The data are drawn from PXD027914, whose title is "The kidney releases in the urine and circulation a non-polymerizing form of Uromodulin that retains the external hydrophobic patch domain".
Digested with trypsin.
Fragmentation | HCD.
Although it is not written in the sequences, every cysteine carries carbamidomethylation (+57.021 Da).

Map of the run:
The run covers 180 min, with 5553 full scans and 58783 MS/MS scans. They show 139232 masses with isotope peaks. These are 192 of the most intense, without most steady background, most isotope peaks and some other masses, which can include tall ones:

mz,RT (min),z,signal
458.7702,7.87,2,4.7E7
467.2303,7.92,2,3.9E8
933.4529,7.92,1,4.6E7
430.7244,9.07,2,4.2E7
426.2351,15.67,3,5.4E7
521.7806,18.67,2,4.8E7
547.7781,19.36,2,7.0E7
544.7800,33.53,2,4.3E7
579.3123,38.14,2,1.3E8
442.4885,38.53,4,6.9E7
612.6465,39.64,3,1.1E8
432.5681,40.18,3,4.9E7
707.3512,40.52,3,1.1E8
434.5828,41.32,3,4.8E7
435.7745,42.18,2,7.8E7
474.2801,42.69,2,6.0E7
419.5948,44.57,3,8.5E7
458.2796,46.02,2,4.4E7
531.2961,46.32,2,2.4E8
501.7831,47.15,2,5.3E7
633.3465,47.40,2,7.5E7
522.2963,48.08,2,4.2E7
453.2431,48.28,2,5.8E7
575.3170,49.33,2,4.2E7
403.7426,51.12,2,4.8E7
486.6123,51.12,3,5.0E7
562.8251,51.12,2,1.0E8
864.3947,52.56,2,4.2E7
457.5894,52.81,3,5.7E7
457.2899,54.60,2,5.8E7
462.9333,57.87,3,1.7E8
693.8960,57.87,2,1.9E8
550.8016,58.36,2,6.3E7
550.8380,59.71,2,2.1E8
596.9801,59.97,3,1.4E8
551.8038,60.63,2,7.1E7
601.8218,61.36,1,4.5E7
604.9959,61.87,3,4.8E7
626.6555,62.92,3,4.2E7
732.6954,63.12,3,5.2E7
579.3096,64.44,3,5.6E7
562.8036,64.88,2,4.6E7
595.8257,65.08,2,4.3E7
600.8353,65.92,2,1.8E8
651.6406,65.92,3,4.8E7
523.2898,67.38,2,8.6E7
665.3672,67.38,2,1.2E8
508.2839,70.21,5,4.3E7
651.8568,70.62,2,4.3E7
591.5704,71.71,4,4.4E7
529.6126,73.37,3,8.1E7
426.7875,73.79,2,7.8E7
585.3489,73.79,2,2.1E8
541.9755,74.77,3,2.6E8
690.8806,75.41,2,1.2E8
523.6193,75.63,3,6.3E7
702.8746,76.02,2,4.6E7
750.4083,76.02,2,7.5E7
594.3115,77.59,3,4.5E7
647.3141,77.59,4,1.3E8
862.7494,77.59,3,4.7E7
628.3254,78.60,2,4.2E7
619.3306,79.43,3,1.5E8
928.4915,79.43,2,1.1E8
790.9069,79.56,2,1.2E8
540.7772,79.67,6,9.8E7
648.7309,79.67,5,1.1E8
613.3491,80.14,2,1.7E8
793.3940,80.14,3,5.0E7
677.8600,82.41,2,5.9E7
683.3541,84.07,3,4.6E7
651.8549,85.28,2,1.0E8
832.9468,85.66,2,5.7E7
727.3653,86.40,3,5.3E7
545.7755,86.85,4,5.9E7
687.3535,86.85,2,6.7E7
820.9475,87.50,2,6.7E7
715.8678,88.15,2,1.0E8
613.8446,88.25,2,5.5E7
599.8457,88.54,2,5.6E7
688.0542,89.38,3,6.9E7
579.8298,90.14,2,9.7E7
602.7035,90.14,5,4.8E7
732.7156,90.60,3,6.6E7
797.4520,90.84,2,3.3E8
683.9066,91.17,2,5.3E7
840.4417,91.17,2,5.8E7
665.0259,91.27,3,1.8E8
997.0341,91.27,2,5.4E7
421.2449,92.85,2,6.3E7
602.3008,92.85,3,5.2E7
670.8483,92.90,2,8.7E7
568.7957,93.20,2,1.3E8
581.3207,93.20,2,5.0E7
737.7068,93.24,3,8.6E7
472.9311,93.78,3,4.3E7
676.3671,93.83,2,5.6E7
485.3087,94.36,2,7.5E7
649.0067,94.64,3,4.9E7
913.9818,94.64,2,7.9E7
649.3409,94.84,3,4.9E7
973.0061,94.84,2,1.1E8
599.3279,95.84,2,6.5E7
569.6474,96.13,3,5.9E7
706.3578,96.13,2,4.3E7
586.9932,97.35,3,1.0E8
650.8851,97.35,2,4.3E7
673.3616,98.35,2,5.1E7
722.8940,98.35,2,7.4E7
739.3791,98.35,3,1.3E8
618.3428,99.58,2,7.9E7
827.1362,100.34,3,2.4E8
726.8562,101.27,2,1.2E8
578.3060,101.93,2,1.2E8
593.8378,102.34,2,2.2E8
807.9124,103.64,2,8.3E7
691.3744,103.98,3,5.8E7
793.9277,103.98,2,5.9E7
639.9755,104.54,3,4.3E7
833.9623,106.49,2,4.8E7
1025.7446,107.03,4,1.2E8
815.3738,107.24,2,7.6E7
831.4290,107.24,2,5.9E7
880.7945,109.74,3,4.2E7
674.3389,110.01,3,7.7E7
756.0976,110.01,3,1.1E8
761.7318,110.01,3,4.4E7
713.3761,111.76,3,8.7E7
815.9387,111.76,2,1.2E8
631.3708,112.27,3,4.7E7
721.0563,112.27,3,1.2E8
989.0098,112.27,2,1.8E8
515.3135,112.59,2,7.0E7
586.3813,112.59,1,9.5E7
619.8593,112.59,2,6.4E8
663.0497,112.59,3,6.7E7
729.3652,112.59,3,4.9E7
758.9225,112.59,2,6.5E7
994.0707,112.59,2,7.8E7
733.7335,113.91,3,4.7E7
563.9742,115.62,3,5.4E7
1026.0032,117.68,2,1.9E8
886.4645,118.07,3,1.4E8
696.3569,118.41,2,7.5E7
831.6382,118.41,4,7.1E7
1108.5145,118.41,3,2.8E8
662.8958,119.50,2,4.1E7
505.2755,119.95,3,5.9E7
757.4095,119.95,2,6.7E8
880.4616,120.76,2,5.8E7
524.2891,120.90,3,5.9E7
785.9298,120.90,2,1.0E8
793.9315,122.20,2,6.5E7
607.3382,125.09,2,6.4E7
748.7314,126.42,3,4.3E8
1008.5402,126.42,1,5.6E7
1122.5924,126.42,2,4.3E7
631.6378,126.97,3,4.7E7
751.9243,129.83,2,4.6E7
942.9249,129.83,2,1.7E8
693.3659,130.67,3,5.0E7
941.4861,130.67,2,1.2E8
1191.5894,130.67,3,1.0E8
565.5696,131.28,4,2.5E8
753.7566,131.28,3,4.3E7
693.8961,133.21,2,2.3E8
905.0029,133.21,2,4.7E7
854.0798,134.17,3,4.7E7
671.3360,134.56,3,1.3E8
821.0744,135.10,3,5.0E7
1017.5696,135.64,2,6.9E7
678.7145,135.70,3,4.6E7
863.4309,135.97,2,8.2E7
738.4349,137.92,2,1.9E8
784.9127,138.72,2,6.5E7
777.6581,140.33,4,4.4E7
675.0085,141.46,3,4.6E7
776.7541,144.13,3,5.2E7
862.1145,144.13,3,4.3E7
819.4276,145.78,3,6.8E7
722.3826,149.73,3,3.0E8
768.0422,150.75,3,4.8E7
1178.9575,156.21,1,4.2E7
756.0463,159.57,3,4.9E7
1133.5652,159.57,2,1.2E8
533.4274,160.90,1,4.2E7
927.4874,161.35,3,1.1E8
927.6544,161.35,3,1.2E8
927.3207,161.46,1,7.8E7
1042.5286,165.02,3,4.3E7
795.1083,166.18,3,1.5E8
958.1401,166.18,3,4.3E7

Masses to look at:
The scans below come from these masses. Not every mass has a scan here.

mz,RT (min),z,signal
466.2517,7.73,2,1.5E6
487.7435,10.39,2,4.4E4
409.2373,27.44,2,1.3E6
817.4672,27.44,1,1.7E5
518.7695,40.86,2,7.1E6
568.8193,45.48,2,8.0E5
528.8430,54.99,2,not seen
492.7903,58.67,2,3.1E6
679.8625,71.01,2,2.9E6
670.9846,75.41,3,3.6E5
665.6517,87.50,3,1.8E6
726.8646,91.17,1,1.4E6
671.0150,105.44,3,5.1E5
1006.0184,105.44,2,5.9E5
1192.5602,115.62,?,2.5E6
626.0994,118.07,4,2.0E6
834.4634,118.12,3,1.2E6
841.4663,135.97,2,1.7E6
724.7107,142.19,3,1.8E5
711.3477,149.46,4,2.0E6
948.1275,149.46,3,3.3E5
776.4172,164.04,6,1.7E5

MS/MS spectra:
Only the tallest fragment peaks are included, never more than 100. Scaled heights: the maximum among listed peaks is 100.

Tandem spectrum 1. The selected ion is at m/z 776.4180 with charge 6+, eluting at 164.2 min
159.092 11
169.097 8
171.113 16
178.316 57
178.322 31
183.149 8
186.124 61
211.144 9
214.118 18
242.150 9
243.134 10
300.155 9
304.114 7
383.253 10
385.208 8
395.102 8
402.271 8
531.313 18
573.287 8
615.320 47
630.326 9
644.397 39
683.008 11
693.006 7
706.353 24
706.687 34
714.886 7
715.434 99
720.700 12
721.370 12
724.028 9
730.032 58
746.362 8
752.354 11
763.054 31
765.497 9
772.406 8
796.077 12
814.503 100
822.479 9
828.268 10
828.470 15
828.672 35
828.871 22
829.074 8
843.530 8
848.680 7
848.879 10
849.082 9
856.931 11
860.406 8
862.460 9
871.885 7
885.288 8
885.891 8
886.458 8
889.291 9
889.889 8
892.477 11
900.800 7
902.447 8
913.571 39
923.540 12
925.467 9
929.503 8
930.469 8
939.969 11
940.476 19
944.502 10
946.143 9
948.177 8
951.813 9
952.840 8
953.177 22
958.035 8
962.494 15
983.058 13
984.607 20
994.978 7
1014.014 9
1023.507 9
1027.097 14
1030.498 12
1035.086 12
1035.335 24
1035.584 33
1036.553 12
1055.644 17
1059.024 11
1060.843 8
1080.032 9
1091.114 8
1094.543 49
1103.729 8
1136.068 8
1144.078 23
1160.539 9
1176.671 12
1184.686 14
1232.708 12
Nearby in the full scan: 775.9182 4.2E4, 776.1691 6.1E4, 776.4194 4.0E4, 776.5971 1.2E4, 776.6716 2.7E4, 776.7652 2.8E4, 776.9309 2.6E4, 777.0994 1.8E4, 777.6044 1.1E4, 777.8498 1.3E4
Fragment matches: none made
Call: no confident match

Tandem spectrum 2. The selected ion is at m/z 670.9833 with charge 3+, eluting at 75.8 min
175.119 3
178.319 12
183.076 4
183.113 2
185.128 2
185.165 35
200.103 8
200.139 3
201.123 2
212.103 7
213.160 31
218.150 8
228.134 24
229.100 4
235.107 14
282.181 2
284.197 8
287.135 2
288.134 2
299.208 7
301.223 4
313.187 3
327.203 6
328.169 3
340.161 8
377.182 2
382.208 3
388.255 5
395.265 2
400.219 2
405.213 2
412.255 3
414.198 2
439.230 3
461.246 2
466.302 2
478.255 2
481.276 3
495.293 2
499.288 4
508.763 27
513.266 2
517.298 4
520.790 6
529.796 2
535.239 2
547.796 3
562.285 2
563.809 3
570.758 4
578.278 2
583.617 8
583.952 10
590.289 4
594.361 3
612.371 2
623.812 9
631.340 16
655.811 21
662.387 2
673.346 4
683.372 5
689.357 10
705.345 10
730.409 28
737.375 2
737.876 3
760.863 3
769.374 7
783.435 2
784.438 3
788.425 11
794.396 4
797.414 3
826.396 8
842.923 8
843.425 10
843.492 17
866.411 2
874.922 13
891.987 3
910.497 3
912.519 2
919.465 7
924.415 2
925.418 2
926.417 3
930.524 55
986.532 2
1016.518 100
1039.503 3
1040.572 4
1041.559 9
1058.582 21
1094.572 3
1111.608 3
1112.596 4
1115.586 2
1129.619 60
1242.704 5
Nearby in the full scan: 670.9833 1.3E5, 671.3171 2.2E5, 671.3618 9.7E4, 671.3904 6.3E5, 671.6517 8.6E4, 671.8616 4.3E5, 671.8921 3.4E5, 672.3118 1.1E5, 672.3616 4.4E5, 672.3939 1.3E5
Fragment matches: 175.119 [y(1)]; 235.107 [a(2)]; 478.255 [y(3)]; 535.239 [y(8)++]; 570.758 [y(9)++]; 583.617 [y(15)+++]; 583.952 [y(15)+++ iso1]; 623.812 [y(11)-CH4SO++]; 655.811 [y(11)++]; 673.346 [y(12)-CH4SO++]; 705.345 [y(12)++]; 737.375 [y(13)-CH4SO++]; 737.876 [y(13)-CH4SO++ iso1]; 760.863 [y(13)-NH3++]; 769.374 [y(13)++]; 794.396 [y(14)-CH4SO++]; 826.396 [y(14)++]; 842.923 [y(15)-CH4SO++]; 843.425 [y(15)-CH4SO++ iso1]; 866.411 [y(15)-NH3++]; 874.922 [y(15)++]
Call: DFPNQVGIAYTPDDM(+15.99)RR (0.90)

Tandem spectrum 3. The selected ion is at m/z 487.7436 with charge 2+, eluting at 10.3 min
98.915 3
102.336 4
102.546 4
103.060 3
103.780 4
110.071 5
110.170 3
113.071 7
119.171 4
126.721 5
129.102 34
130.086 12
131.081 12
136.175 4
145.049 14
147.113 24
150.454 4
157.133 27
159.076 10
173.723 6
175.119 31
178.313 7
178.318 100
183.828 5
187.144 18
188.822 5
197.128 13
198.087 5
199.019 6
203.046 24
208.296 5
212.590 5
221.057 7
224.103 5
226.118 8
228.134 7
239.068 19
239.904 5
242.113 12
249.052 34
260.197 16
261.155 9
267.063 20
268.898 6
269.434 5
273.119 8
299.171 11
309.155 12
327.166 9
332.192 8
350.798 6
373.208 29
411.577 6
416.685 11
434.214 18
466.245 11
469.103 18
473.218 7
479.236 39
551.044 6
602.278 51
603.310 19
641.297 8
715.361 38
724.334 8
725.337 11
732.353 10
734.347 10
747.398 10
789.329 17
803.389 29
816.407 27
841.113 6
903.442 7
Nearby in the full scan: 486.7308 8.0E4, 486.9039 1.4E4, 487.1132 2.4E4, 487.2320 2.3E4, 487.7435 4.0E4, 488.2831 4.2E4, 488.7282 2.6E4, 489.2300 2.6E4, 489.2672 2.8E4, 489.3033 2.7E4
Fragment matches: 129.102 [y(1)-H2O]; 130.086 [y(1)-NH3]; 131.081 [a(2)]; 147.113 [y(1)]; 159.076 [b(2)]; 242.113 [b(3)-H2O]; 373.208 [b(4)]; 602.278 [b(6)]; 715.361 [y(6)]; 816.407 [y(7)]; 903.442 [y(8)]
Call: ASTLDNPEK (0.99)

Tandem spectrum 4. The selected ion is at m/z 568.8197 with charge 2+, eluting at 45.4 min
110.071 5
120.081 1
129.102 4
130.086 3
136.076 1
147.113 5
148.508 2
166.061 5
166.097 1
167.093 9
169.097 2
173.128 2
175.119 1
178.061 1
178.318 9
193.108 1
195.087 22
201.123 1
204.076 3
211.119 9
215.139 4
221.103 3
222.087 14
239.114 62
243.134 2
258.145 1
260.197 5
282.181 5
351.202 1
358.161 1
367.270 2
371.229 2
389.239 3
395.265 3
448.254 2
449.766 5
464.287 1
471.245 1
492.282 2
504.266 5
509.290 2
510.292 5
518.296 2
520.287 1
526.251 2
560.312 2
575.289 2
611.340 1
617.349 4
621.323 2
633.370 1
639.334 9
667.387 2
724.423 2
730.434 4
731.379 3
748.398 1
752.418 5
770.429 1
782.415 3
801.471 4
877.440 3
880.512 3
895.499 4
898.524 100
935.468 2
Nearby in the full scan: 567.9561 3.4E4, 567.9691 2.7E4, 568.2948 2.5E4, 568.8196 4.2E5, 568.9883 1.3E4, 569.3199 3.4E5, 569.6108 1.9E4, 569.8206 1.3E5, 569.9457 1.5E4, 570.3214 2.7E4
Fragment matches: 110.071 [H immonium]; 129.102 [y(1)-H2O]; 130.086 [y(1)-NH3]; 147.113 [y(1)]; 169.097 [int PA]; 211.119 [a(2)]; 221.103 [b(2)-H2O]; 239.114 [b(2)]; 260.197 [y(2)]; 282.181 [int PAL]; 358.161 [int IDE]; 371.229 [y(3)-H2O]; 389.239 [y(3)]; 395.265 [int PALI]; 449.766 [y(8)++]; 504.266 [y(4)]; 509.290 [y(9)-H2O++]; 510.292 [int PALID]; 518.296 [y(9)++]; 520.287 [b(5)]; 617.349 [y(5)]; 633.370 [b(6)]; 639.334 [int PALIDE]; 730.434 [y(6)]; 748.398 [b(7)]; 801.471 [y(7)]; 877.440 [b(8)]; 880.512 [y(8)-H2O]; 898.524 [y(8)]
Call: THPALIDELK (0.99)
Probably co-isolated: ELLDGHNLVK, charge 2, m/z 569.32; its peaks: 243.134 [b(2)]; 471.245 [b(4)]; 667.387 [y(6)]; 782.415 [y(7)]; 895.499 [y(8)]

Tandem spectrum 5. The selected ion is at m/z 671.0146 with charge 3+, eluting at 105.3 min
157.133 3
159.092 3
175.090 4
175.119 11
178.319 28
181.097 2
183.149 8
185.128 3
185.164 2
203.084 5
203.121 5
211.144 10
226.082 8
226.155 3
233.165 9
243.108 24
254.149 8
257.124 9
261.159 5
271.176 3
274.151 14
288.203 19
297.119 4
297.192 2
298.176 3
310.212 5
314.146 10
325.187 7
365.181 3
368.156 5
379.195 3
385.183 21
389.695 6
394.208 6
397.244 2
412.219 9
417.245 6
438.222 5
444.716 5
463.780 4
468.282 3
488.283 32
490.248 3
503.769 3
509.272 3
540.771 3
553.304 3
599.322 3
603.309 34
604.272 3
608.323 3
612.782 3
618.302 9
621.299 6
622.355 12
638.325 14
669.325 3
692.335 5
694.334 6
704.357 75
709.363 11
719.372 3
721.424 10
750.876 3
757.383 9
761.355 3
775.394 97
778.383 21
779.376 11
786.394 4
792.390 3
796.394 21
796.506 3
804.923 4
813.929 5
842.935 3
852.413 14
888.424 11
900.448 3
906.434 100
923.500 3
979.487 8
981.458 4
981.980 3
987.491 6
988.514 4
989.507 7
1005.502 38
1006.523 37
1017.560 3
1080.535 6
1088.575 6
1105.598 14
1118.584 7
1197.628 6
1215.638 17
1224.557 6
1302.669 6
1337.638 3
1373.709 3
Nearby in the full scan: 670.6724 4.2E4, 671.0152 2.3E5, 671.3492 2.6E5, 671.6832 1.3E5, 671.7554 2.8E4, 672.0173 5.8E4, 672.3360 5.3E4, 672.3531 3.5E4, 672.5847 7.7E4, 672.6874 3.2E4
Fragment matches: 175.090 [int MA-CO]; 175.119 [y(1)]; 183.149 [int PL-CO]; 203.084 [int MA]; 211.144 [int PL]; 254.149 [int PGV]; 257.124 [b(3)]; 271.176 [y(2)-NH3]; 288.203 [y(2)]; 298.176 [int SPL]; 310.212 [int PLV]; 325.187 [int PGVA]; 368.156 [b(4)-NH3]; 379.195 [y(7)-H2O++]; 385.183 [b(4)]; 397.244 [int SPLV]; 412.219 [int PGVAS]; 417.245 [y(3)]; 444.716 [y(8)-H2O++]; 488.283 [y(4)]; 509.272 [int PGVASP]; 599.322 [y(11)-H2O++]; 603.309 [y(5)]; 608.323 [y(11)++]; 621.299 [b(7)-NH3]; 638.325 [b(7)]; 692.335 [b(8)-NH3]; 704.357 [y(6)]; 709.363 [b(8)]; 757.383 [y(7)-H2O]; 775.394 [y(7)]; 778.383 [b(9)-H2O]; 796.394 [b(9)]; 804.923 [y(16)-H2O++]; 813.929 [y(16)++]; 888.424 [y(8)-H2O]; 906.434 [y(8)]; 987.491 [y(9)-H2O]; 988.514 [b(11)-H2O]; 989.507 [b(11)-NH3]; 1005.502 [y(9)]; 1006.523 [b(11)]; 1088.575 [b(12)-NH3]; 1105.598 [b(12)]; 1118.584 [y(10)]; 1197.628 [y(11)-H2O]; 1215.638 [y(11)]; 1302.669 [y(12)]; 1373.709 [y(13)]
Call: AANQPGVASPLVMATDAELR (0.98)
Probably co-isolated: NQAIVFLGWEPHPMNTR, charge 3, m/z 670.67; its peaks: 243.108 [b(2)]; 314.146 [b(3)]; 618.302 [y(5)]; 852.413 [y(7)]; 981.458 [y(8)]; 1224.557 [y(10)]; 1337.638 [y(11)]

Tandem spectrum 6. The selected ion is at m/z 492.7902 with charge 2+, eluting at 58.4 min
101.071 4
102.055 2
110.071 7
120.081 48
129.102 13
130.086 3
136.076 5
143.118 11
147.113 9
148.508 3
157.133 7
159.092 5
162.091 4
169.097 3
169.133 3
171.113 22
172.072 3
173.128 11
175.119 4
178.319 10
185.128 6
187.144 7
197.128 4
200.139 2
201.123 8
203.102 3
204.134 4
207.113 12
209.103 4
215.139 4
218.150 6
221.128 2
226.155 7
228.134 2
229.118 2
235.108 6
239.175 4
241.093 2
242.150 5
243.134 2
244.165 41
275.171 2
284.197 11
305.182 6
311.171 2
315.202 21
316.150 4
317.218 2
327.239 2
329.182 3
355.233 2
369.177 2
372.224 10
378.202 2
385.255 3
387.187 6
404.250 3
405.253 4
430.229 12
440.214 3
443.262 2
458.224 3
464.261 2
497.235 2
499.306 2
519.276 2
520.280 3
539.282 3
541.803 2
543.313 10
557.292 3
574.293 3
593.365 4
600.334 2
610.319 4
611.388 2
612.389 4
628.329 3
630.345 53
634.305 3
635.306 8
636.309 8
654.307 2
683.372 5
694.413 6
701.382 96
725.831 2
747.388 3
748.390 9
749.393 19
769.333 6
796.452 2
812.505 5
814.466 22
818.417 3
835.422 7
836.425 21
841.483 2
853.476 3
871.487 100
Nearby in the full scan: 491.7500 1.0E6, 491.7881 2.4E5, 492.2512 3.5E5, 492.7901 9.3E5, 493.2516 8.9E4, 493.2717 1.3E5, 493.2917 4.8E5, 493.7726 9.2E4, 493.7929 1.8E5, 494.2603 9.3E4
Fragment matches: 129.102 [y(1)-H2O]; 130.086 [y(1)-NH3]; 143.118 [a(2)]; 147.113 [y(1)]; 157.133 [int IA-CO]; 169.097 [int AP]; 171.113 [b(2)]; 173.128 [int SL-CO]; 185.128 [int IA]; 201.123 [int SL]; 226.155 [y(2)-H2O]; 229.118 [int LD]; 242.150 [int GIA]; 244.165 [y(2)]; 284.197 [b(3)]; 315.202 [y(3)]; 316.150 [int SLD]; 327.239 [a(4)]; 329.182 [int GIAS]; 355.233 [b(4)]; 387.187 [int ASLD]; 430.229 [y(4)]; 543.313 [y(5)]; 630.345 [y(6)]; 683.372 [y(7)-H2O]; 701.382 [y(7)]; 796.452 [y(8)-H2O]; 814.466 [y(8)]; 853.476 [y(9)-H2O]; 871.487 [y(9)]
Call: IGIASLDAPK (0.99)
Probably co-isolated: SGFTYLVAK, charge 2, m/z 493.27; its peaks: 218.150 [y(2)]; 317.218 [y(3)]; 593.365 [y(5)]; 694.413 [y(6)]; 841.483 [y(7)]

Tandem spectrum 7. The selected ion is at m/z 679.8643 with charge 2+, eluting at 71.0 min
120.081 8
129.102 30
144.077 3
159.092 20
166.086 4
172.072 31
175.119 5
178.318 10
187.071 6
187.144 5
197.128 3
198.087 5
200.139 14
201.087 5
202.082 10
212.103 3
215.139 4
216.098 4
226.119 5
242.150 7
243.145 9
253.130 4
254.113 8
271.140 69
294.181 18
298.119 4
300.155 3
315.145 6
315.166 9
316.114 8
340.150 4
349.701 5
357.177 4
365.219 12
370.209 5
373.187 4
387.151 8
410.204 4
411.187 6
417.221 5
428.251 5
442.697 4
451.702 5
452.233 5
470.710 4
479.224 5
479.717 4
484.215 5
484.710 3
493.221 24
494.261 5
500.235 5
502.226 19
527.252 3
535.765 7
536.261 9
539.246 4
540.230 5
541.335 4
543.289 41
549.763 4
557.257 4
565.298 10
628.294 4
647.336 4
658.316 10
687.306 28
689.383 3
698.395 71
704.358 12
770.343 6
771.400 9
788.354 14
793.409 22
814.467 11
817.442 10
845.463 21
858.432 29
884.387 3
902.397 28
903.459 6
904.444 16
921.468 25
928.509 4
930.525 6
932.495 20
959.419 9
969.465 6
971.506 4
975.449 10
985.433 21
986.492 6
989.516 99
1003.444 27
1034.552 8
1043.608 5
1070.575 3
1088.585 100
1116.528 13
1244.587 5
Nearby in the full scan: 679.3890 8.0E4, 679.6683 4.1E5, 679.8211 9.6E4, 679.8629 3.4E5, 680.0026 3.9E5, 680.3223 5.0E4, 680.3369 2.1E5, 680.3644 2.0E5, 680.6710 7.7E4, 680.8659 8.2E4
Fragment matches: 120.081 [F immonium]; 144.077 [a(2)]; 172.072 [b(2)]; 175.119 [y(1)]; 243.145 [a(3)]; 253.130 [b(3)-H2O]; 254.113 [b(3)-NH3]; 271.140 [b(3)]; 349.701 [y(6)++]; 370.209 [b(4)]; 410.204 [b(5)-NH3]; 417.221 [y(3)]; 698.395 [y(6)]; 845.463 [y(7)]; 932.495 [y(8)]; 971.506 [y(9)-H2O]; 989.516 [y(9)]; 1070.575 [y(10)-H2O]; 1088.585 [y(10)]
Call: NGVVGSFPALNQR (0.99)
Probably co-isolated: TQRDADTNTLQLDAEAKF, charge 3, m/z 679.67; its peaks: 166.086 [y(1)]; 294.181 [y(2)]; 365.219 [y(3)]; 494.261 [y(4)]; 565.298 [y(5)]; 687.306 [b(6)]; 788.354 [b(7)]; 793.409 [y(7)]; 902.397 [b(8)]; 921.468 [y(8)]; 1003.444 [b(9)]; 1034.552 [y(9)]; 1116.528 [b(10)]; 1244.587 [b(11)]

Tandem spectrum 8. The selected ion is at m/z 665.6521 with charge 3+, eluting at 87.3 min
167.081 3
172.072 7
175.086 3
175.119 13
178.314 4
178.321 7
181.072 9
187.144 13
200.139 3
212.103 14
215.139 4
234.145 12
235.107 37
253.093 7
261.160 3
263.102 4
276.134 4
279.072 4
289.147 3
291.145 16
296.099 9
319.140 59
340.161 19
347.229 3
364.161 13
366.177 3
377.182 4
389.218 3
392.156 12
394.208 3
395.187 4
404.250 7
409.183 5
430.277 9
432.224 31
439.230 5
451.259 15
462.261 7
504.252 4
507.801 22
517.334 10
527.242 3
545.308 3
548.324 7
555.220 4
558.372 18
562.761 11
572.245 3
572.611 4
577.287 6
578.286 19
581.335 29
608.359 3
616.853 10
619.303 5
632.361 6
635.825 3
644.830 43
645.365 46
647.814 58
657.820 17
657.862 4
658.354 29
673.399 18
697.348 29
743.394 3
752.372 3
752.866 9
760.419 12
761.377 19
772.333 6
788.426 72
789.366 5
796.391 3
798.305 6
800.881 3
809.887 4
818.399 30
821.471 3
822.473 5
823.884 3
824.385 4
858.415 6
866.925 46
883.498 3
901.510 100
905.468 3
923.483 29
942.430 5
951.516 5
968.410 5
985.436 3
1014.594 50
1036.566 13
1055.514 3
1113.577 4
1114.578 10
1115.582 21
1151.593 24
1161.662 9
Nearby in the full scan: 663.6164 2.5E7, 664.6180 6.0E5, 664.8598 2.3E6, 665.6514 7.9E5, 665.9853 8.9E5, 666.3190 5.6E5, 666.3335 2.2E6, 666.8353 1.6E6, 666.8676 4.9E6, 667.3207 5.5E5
Relative to scan 2, this peptide measures about 15.99 Da lighter. The peaks in common include that scan's y(1). Moved by the same mass, divided by the ion's charge: scan 2's y(3) to 462.261, y(8)++ to 527.242, y(9)++ to 562.761, y(11)++ to 647.814, y(12)++ to 697.348.
Fragment matches: 175.119 [y(1)]; 235.107 [a(2)]; 263.102 [b(2)]; 289.147 [y(4)++]; 340.161 [int PNQ]; 395.187 [y(6)++]; 439.230 [int PNQV]; 462.261 [y(3)]; 527.242 [y(8)++]; 562.761 [y(9)++]; 577.287 [y(4)]; 578.286 [y(15)+++]; 619.303 [y(10)++]; 647.814 [y(11)++]; 697.348 [y(12)++]; 752.372 [y(13)-H2O++]; 752.866 [y(13)-NH3++]; 761.377 [y(13)++]; 789.366 [y(6)]; 809.887 [y(14)-NH3++]; 818.399 [y(14)++]; 858.415 [y(15)-NH3++]; 866.925 [y(15)++]
Call: DFPNQVGIAYTPDDMRR (0.99)

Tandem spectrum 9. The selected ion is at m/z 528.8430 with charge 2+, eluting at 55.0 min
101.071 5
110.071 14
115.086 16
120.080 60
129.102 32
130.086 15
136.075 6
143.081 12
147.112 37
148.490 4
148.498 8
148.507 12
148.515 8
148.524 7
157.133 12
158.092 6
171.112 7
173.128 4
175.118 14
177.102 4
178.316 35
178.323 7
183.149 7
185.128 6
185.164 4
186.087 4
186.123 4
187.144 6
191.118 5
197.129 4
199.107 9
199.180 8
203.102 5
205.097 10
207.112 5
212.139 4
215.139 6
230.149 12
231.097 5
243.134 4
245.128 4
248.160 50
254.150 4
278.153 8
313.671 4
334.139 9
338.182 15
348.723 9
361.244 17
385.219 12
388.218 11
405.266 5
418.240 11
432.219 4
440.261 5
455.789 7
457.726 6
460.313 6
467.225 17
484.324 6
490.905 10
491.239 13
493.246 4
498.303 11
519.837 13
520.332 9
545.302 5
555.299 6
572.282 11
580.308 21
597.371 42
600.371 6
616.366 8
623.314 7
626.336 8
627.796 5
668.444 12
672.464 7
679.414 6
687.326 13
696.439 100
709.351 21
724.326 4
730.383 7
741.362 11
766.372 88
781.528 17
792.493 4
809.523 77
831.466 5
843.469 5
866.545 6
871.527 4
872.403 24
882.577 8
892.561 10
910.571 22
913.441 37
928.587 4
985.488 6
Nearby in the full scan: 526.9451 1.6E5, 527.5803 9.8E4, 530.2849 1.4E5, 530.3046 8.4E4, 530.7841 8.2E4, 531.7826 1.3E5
Fragment matches: 129.102 [y(1)-H2O]; 130.086 [y(1)-NH3]; 147.112 [y(1)]; 230.149 [y(2)-H2O]; 248.160 [y(2)]; 348.723 [b(6)++]; 361.244 [y(3)]; 385.219 [b(3)]; 405.266 [b(7)++]; 455.789 [b(8)++]; 460.313 [y(4)]; 498.303 [b(4)]; 519.837 [precursor-H2O++]; 520.332 [precursor-NH3++]; 597.371 [b(5)]; 668.444 [a(6)]; 672.464 [y(6)]; 679.414 [b(6)-NH3]; 696.439 [b(6)]; 781.528 [a(7)]; 792.493 [b(7)-NH3]; 809.523 [b(7)]; 882.577 [a(8)]; 892.561 [b(8)-H2O]; 910.571 [b(8)]
Call: RIDIVVLTK (0.99)
Probably co-isolated: AAFGEIEYR, charge 2, m/z 528.26; its peaks: 143.081 [b(2)]; 175.118 [y(1)]; 338.182 [y(2)]; 467.225 [y(3)]; 580.308 [y(4)]; 709.351 [y(5)]; 766.372 [y(6)]; 913.441 [y(7)]

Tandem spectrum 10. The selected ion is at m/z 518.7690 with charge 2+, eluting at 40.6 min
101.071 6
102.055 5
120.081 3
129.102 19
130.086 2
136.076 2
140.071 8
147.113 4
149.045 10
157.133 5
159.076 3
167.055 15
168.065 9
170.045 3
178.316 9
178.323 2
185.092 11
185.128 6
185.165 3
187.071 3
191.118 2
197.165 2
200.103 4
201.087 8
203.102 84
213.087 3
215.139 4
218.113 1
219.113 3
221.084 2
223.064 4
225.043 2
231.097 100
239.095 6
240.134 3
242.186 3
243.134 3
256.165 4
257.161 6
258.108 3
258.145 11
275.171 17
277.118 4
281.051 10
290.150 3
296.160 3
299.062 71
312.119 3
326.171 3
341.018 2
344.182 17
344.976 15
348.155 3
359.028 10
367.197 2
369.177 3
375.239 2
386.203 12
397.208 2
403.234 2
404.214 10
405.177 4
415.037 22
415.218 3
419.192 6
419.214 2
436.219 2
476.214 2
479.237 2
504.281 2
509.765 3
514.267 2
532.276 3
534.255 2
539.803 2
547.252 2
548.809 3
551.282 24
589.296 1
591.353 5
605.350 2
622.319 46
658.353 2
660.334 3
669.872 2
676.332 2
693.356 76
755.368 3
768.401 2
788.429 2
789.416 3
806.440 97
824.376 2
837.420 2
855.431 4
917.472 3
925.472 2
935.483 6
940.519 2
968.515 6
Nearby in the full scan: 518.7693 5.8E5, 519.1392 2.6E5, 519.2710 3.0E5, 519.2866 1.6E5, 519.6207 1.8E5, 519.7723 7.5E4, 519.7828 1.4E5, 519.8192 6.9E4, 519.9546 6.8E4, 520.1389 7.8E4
Fragment matches: 102.055 [E immonium]; 129.102 [y(1)-H2O]; 130.086 [y(1)-NH3]; 147.113 [y(1)]; 203.102 [a(2)]; 213.087 [b(2)-H2O]; 215.139 [int EL-CO]; 231.097 [b(2)]; 240.134 [int EK-H2O]; 243.134 [int EL]; 258.145 [int EK]; 326.171 [b(3)-H2O]; 344.182 [b(3)]; 348.155 [y(3)-NH3]; 419.192 [y(4)-NH3]; 436.219 [y(4)]; 476.214 [int EKAM(+15.99)]; 509.765 [precursor-H2O++]; 676.332 [y(6)-NH3]; 693.356 [y(6)]; 788.429 [y(7)-H2O]; 789.416 [y(7)-NH3]; 806.440 [y(7)]; 917.472 [y(8)-H2O]; 935.483 [y(8)]
Call: TELEKAM(+15.99)AK (0.55); or other (0.45)

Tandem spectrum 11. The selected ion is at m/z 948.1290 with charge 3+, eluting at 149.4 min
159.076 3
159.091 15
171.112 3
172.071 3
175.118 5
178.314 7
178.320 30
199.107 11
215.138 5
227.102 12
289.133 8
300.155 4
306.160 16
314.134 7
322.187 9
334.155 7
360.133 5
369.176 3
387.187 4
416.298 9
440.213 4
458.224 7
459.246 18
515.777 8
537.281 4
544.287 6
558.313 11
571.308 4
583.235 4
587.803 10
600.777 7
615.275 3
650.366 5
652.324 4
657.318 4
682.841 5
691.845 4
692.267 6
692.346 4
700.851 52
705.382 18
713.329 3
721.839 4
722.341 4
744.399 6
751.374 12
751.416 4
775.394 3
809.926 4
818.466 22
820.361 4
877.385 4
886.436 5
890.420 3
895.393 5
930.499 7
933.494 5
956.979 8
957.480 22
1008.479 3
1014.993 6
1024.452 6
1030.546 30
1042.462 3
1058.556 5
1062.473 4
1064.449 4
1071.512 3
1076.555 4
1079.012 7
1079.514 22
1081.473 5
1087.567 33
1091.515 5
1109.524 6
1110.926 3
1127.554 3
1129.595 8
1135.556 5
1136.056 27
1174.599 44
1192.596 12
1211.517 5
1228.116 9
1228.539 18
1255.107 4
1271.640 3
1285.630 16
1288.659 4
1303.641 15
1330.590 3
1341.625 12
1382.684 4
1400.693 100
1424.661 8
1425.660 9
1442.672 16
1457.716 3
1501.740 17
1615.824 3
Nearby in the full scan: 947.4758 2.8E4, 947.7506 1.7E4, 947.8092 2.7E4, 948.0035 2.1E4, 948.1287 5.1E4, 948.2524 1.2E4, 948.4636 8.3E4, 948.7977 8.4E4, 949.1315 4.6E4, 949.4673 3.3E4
Fragment matches: 159.091 [W immonium]; 171.112 [int TP-CO]; 175.118 [y(1)]; 199.107 [int TP]; 215.138 [int IT]; 227.102 [int PE]; 306.160 [a(2)]; 314.134 [int PES]; 322.187 [y(2)]; 334.155 [b(2)]; 459.246 [y(3)]; 515.777 [y(8)++]; 544.287 [y(9)++]; 558.313 [y(4)]; 583.235 [int PESGPD]; 587.803 [y(10)++]; 652.324 [y(11)++]; 691.845 [y(12)-H2O++]; 692.267 [b(5)]; 692.346 [y(12)-H2O++ iso1]; 700.851 [y(12)++]; 705.382 [y(5)]; 713.329 [b(12)-NH3++]; 721.839 [b(12)++]; 722.341 [b(12)++ iso1]; 751.374 [y(13)++]; 818.466 [y(6)]; 820.361 [b(6)]; 877.385 [b(7)]; 933.494 [y(7)]; 1024.452 [b(8)]; 1030.546 [y(8)]; 1064.449 [b(9)-NH3]; 1081.473 [b(9)]; 1087.567 [y(9)]; 1174.599 [y(10)]; 1211.517 [b(10)-NH3]; 1228.539 [b(10)]; 1255.107 [y(22)++]; 1285.630 [y(11)-H2O]; 1303.641 [y(11)]; 1341.625 [b(11)]; 1382.684 [y(12)-H2O]; 1400.693 [y(12)]; 1424.661 [b(12)-H2O]; 1425.660 [b(12)-H2O iso1]; 1442.672 [b(12)]; 1501.740 [y(13)]
Call: WFNDEKGFGFITPESGPDLFVHFR (0.99)

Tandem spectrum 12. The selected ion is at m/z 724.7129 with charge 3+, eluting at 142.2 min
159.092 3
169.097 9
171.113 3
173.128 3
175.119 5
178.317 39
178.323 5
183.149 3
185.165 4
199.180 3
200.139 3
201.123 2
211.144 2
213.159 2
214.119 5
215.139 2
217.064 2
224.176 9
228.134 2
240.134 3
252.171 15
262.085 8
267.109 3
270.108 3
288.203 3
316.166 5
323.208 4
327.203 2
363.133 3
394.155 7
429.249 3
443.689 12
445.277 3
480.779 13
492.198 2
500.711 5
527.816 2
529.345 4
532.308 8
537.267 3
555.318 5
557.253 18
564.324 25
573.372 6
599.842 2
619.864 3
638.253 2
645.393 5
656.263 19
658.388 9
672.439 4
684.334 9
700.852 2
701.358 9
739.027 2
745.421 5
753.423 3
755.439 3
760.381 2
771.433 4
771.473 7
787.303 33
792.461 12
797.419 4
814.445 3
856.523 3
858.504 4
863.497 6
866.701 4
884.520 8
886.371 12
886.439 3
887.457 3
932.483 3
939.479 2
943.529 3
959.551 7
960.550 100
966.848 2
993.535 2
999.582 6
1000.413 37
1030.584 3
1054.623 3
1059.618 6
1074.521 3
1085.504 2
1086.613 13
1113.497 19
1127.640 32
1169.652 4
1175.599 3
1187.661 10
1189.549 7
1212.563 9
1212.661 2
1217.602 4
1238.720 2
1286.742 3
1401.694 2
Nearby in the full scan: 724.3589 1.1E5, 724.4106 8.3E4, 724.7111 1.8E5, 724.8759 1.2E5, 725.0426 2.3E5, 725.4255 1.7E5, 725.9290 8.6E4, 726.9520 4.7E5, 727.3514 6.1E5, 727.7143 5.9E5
Fragment matches: 537.267 [y(4)]; 684.334 [y(5)]; 701.358 [y(12)++]; 753.423 [b(7)-H2O]; 771.433 [b(7)]; 797.419 [y(6)]; 856.523 [a(8)]; 884.520 [b(8)]; 1074.521 [y(9)]; 1189.549 [y(10)]; 1212.661 [b(12)]; 1401.694 [y(12)]
Call: TRLLAESLVDGGYIFDQFK (0.65); or other (0.35)

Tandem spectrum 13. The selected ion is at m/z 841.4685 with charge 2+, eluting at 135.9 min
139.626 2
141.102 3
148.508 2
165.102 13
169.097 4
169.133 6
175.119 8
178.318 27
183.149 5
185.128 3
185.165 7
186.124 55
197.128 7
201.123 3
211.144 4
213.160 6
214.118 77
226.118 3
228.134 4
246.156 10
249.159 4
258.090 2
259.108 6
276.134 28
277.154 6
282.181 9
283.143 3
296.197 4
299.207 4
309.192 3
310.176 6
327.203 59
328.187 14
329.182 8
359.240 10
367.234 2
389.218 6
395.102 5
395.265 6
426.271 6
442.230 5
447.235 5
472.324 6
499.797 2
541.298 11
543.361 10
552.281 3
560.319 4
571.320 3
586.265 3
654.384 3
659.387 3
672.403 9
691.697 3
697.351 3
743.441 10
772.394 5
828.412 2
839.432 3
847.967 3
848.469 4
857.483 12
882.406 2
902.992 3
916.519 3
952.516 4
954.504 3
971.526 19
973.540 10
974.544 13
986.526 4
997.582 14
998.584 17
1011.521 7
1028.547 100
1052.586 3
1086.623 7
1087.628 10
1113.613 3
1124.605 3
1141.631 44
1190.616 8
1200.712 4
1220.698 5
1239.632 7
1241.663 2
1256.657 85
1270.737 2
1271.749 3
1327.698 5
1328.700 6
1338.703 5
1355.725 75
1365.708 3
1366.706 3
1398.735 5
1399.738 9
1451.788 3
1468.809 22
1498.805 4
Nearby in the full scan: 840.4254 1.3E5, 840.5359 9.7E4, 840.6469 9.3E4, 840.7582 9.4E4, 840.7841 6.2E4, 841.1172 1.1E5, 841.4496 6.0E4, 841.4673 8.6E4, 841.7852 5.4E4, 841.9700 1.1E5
Fragment matches: none made
Call: no peptide assigned
Several fragments fit a peptide of similar m/z: FQLYFQPVVASQDPQLVLHYK, charge 3, m/z 840.78; its peaks: 276.134 [b(2)]; 310.176 [y(2)]; 389.218 [b(3)]; 447.235 [y(3)]; 552.281 [b(4)]; 560.319 [y(4)]; 659.387 [y(5)]; 997.582 [y(8)]; 1327.698 [y(11)]; 1398.735 [y(12)]

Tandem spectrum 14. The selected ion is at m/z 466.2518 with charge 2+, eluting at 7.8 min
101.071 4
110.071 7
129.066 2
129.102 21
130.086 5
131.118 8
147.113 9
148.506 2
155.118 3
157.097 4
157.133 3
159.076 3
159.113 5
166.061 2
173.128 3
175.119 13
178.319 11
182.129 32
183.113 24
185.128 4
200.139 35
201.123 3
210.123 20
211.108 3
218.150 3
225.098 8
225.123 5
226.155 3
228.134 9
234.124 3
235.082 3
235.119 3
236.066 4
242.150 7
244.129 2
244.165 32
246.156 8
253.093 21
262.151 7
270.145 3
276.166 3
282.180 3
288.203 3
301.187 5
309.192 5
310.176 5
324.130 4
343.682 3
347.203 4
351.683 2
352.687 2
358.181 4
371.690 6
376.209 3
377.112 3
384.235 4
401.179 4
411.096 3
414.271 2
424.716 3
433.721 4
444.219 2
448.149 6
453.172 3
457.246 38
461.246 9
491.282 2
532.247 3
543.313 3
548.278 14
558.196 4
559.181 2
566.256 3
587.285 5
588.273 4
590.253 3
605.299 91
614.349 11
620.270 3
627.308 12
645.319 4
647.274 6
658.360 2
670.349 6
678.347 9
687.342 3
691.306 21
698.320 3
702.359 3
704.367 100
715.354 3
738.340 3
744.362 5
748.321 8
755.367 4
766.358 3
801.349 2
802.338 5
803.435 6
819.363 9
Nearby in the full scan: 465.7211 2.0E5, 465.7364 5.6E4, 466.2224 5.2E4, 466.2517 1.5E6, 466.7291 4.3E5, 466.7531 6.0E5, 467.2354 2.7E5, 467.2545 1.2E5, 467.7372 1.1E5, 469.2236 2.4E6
Fragment matches: 101.071 [a(1)]; 129.102 [int VG-CO]; 157.097 [int VG]; 175.119 [y(1)]; 200.139 [a(2)]; 210.123 [b(2)-H2O]; 211.108 [b(2)-NH3]; 228.134 [b(2)]; 244.129 [int VGS]; 276.166 [y(2)]; 309.192 [b(3)-H2O]; 310.176 [b(3)-NH3]; 343.682 [y(7)-H2O++]; 347.203 [y(3)]; 352.687 [y(7)++]; 444.219 [y(4)-NH3]; 457.246 [precursor-H2O++]; 461.246 [y(4)]; 548.278 [y(5)]; 587.285 [y(6)-H2O]; 588.273 [y(6)-NH3]; 605.299 [y(6)]; 687.342 [y(7)-NH3]; 704.367 [y(7)]; 803.435 [y(8)]
Call: QVVGSNATR (0.99)
Probably co-isolated: DHAELM(+15.99)AK, charge 2, m/z 465.72; its peaks: 147.113 [y(1)]; 218.150 [y(2)]; 253.093 [b(2)]; 324.130 [b(3)]; 453.172 [b(4)]; 566.256 [b(5)]; 678.347 [y(6)]

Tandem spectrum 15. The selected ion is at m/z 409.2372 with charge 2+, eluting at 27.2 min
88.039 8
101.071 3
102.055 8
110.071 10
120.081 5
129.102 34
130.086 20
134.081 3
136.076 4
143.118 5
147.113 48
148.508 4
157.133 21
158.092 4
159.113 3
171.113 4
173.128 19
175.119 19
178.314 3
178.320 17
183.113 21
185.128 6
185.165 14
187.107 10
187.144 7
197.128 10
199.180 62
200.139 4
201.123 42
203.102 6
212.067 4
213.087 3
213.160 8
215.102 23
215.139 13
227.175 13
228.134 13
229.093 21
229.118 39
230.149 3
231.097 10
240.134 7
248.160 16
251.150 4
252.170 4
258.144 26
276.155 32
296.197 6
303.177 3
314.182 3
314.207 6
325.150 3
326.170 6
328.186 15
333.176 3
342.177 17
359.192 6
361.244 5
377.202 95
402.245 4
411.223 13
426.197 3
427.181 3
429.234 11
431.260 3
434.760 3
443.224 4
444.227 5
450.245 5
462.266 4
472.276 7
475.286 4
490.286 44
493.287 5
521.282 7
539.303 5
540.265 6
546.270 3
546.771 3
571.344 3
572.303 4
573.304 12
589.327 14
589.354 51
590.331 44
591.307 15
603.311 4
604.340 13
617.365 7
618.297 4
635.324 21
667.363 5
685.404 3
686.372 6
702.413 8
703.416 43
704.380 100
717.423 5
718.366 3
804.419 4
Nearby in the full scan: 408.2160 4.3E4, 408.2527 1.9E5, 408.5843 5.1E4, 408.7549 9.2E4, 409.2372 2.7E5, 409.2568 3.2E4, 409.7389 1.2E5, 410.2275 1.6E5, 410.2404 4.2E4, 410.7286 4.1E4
Fragment matches: 88.039 [D immonium]; 102.055 [E immonium]; 129.102 [y(1)-H2O]; 130.086 [y(1)-NH3]; 147.113 [y(1)]; 201.123 [a(2)]; 229.118 [b(2)]; 258.144 [y(2)-H2O]; 276.155 [y(2)]; 296.197 [int VIT-H2O]; 314.207 [int VIT]; 328.186 [b(3)]; 359.192 [y(3)-H2O]; 377.202 [y(3)]; 429.234 [int DVIT]; 472.276 [y(4)-H2O]; 490.286 [y(4)]; 571.344 [y(5)-H2O]; 589.354 [y(5)]; 686.372 [y(6)-H2O]; 704.380 [y(6)]
Call: IDVITEK (0.95)

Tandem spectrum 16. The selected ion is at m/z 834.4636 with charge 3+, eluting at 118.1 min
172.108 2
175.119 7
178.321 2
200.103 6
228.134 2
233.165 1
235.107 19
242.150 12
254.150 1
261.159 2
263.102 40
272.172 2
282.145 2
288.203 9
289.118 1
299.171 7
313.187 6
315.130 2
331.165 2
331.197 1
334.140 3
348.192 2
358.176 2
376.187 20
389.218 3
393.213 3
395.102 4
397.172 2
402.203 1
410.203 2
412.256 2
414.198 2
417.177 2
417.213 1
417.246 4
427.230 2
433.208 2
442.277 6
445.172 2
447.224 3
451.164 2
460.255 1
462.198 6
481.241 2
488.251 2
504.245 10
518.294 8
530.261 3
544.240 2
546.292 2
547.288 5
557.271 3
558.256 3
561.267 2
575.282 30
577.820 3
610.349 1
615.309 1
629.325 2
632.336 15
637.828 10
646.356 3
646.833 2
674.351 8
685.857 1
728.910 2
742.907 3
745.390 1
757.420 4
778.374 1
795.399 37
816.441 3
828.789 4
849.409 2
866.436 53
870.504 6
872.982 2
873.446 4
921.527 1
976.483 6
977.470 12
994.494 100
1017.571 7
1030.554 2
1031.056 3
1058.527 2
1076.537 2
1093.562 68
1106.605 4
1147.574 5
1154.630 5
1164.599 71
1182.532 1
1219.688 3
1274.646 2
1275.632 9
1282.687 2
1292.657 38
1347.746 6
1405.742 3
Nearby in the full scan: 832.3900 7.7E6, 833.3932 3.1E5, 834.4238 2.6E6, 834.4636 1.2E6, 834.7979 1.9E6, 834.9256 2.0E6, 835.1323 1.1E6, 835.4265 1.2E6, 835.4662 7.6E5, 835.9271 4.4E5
Fragment matches: 175.119 [y(1)]; 272.172 [y(2)]; 442.277 [y(4)]; 577.820 [y(10)++]; 610.349 [b(11)++]; 742.907 [b(13)++]; 757.420 [y(7)]; 816.441 [b(14)++]; 828.789 [precursor-NH3+++]; 870.504 [y(8)]; 872.982 [b(15)++]; 921.527 [b(8)]; 1017.571 [y(9)]; 1030.554 [b(18)++]; 1031.056 [b(18)++ iso1]; 1106.605 [b(10)]; 1154.630 [y(10)]; 1219.688 [b(11)]; 1282.687 [y(11)]; 1347.746 [b(12)]
Call: RPLQLNAQGQLQHFLSLDGLPR (0.90)
Probably co-isolated: DFIQAVQAYNTEIR, charge 2, m/z 834.42; its peaks: 263.102 [b(2)]; 288.203 [y(2)]; 376.187 [b(3)]; 417.246 [y(3)]; 504.245 [b(4)]; 518.294 [y(4)]; 575.282 [b(5)]; 632.336 [y(5)]; 674.351 [b(6)]; 795.399 [y(6)]; 866.436 [y(7)]; 873.446 [b(8)]; 994.494 [y(8)]; 1093.562 [y(9)]; 1164.599 [y(10)]; 1292.657 [y(11)]; 1405.742 [y(12)]

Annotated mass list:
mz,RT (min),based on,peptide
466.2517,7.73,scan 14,QVVGSNATR
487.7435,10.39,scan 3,ASTLDNPEK
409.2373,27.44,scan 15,IDVITEK
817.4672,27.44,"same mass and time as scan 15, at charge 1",IDVITEK
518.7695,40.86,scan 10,TELEKAM(+15.99)AK (uncertain)
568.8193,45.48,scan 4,THPALIDELK
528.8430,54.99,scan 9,RIDIVVLTK
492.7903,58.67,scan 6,IGIASLDAPK
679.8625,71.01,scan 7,NGVVGSFPALNQR
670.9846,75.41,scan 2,DFPNQVGIAYTPDDM(+15.99)RR
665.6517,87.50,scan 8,DFPNQVGIAYTPDDMRR
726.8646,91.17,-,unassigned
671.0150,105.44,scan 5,AANQPGVASPLVMATDAELR
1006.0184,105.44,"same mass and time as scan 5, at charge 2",AANQPGVASPLVMATDAELR
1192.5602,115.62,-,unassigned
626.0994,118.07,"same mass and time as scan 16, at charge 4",RPLQLNAQGQLQHFLSLDGLPR
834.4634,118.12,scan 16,RPLQLNAQGQLQHFLSLDGLPR
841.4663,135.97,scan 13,unassigned
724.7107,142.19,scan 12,TRLLAESLVDGGYIFDQFK (uncertain)
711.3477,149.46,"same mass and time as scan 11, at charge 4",WFNDEKGFGFITPESGPDLFVHFR
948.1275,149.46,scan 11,WFNDEKGFGFITPESGPDLFVHFR
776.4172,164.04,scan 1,unassigned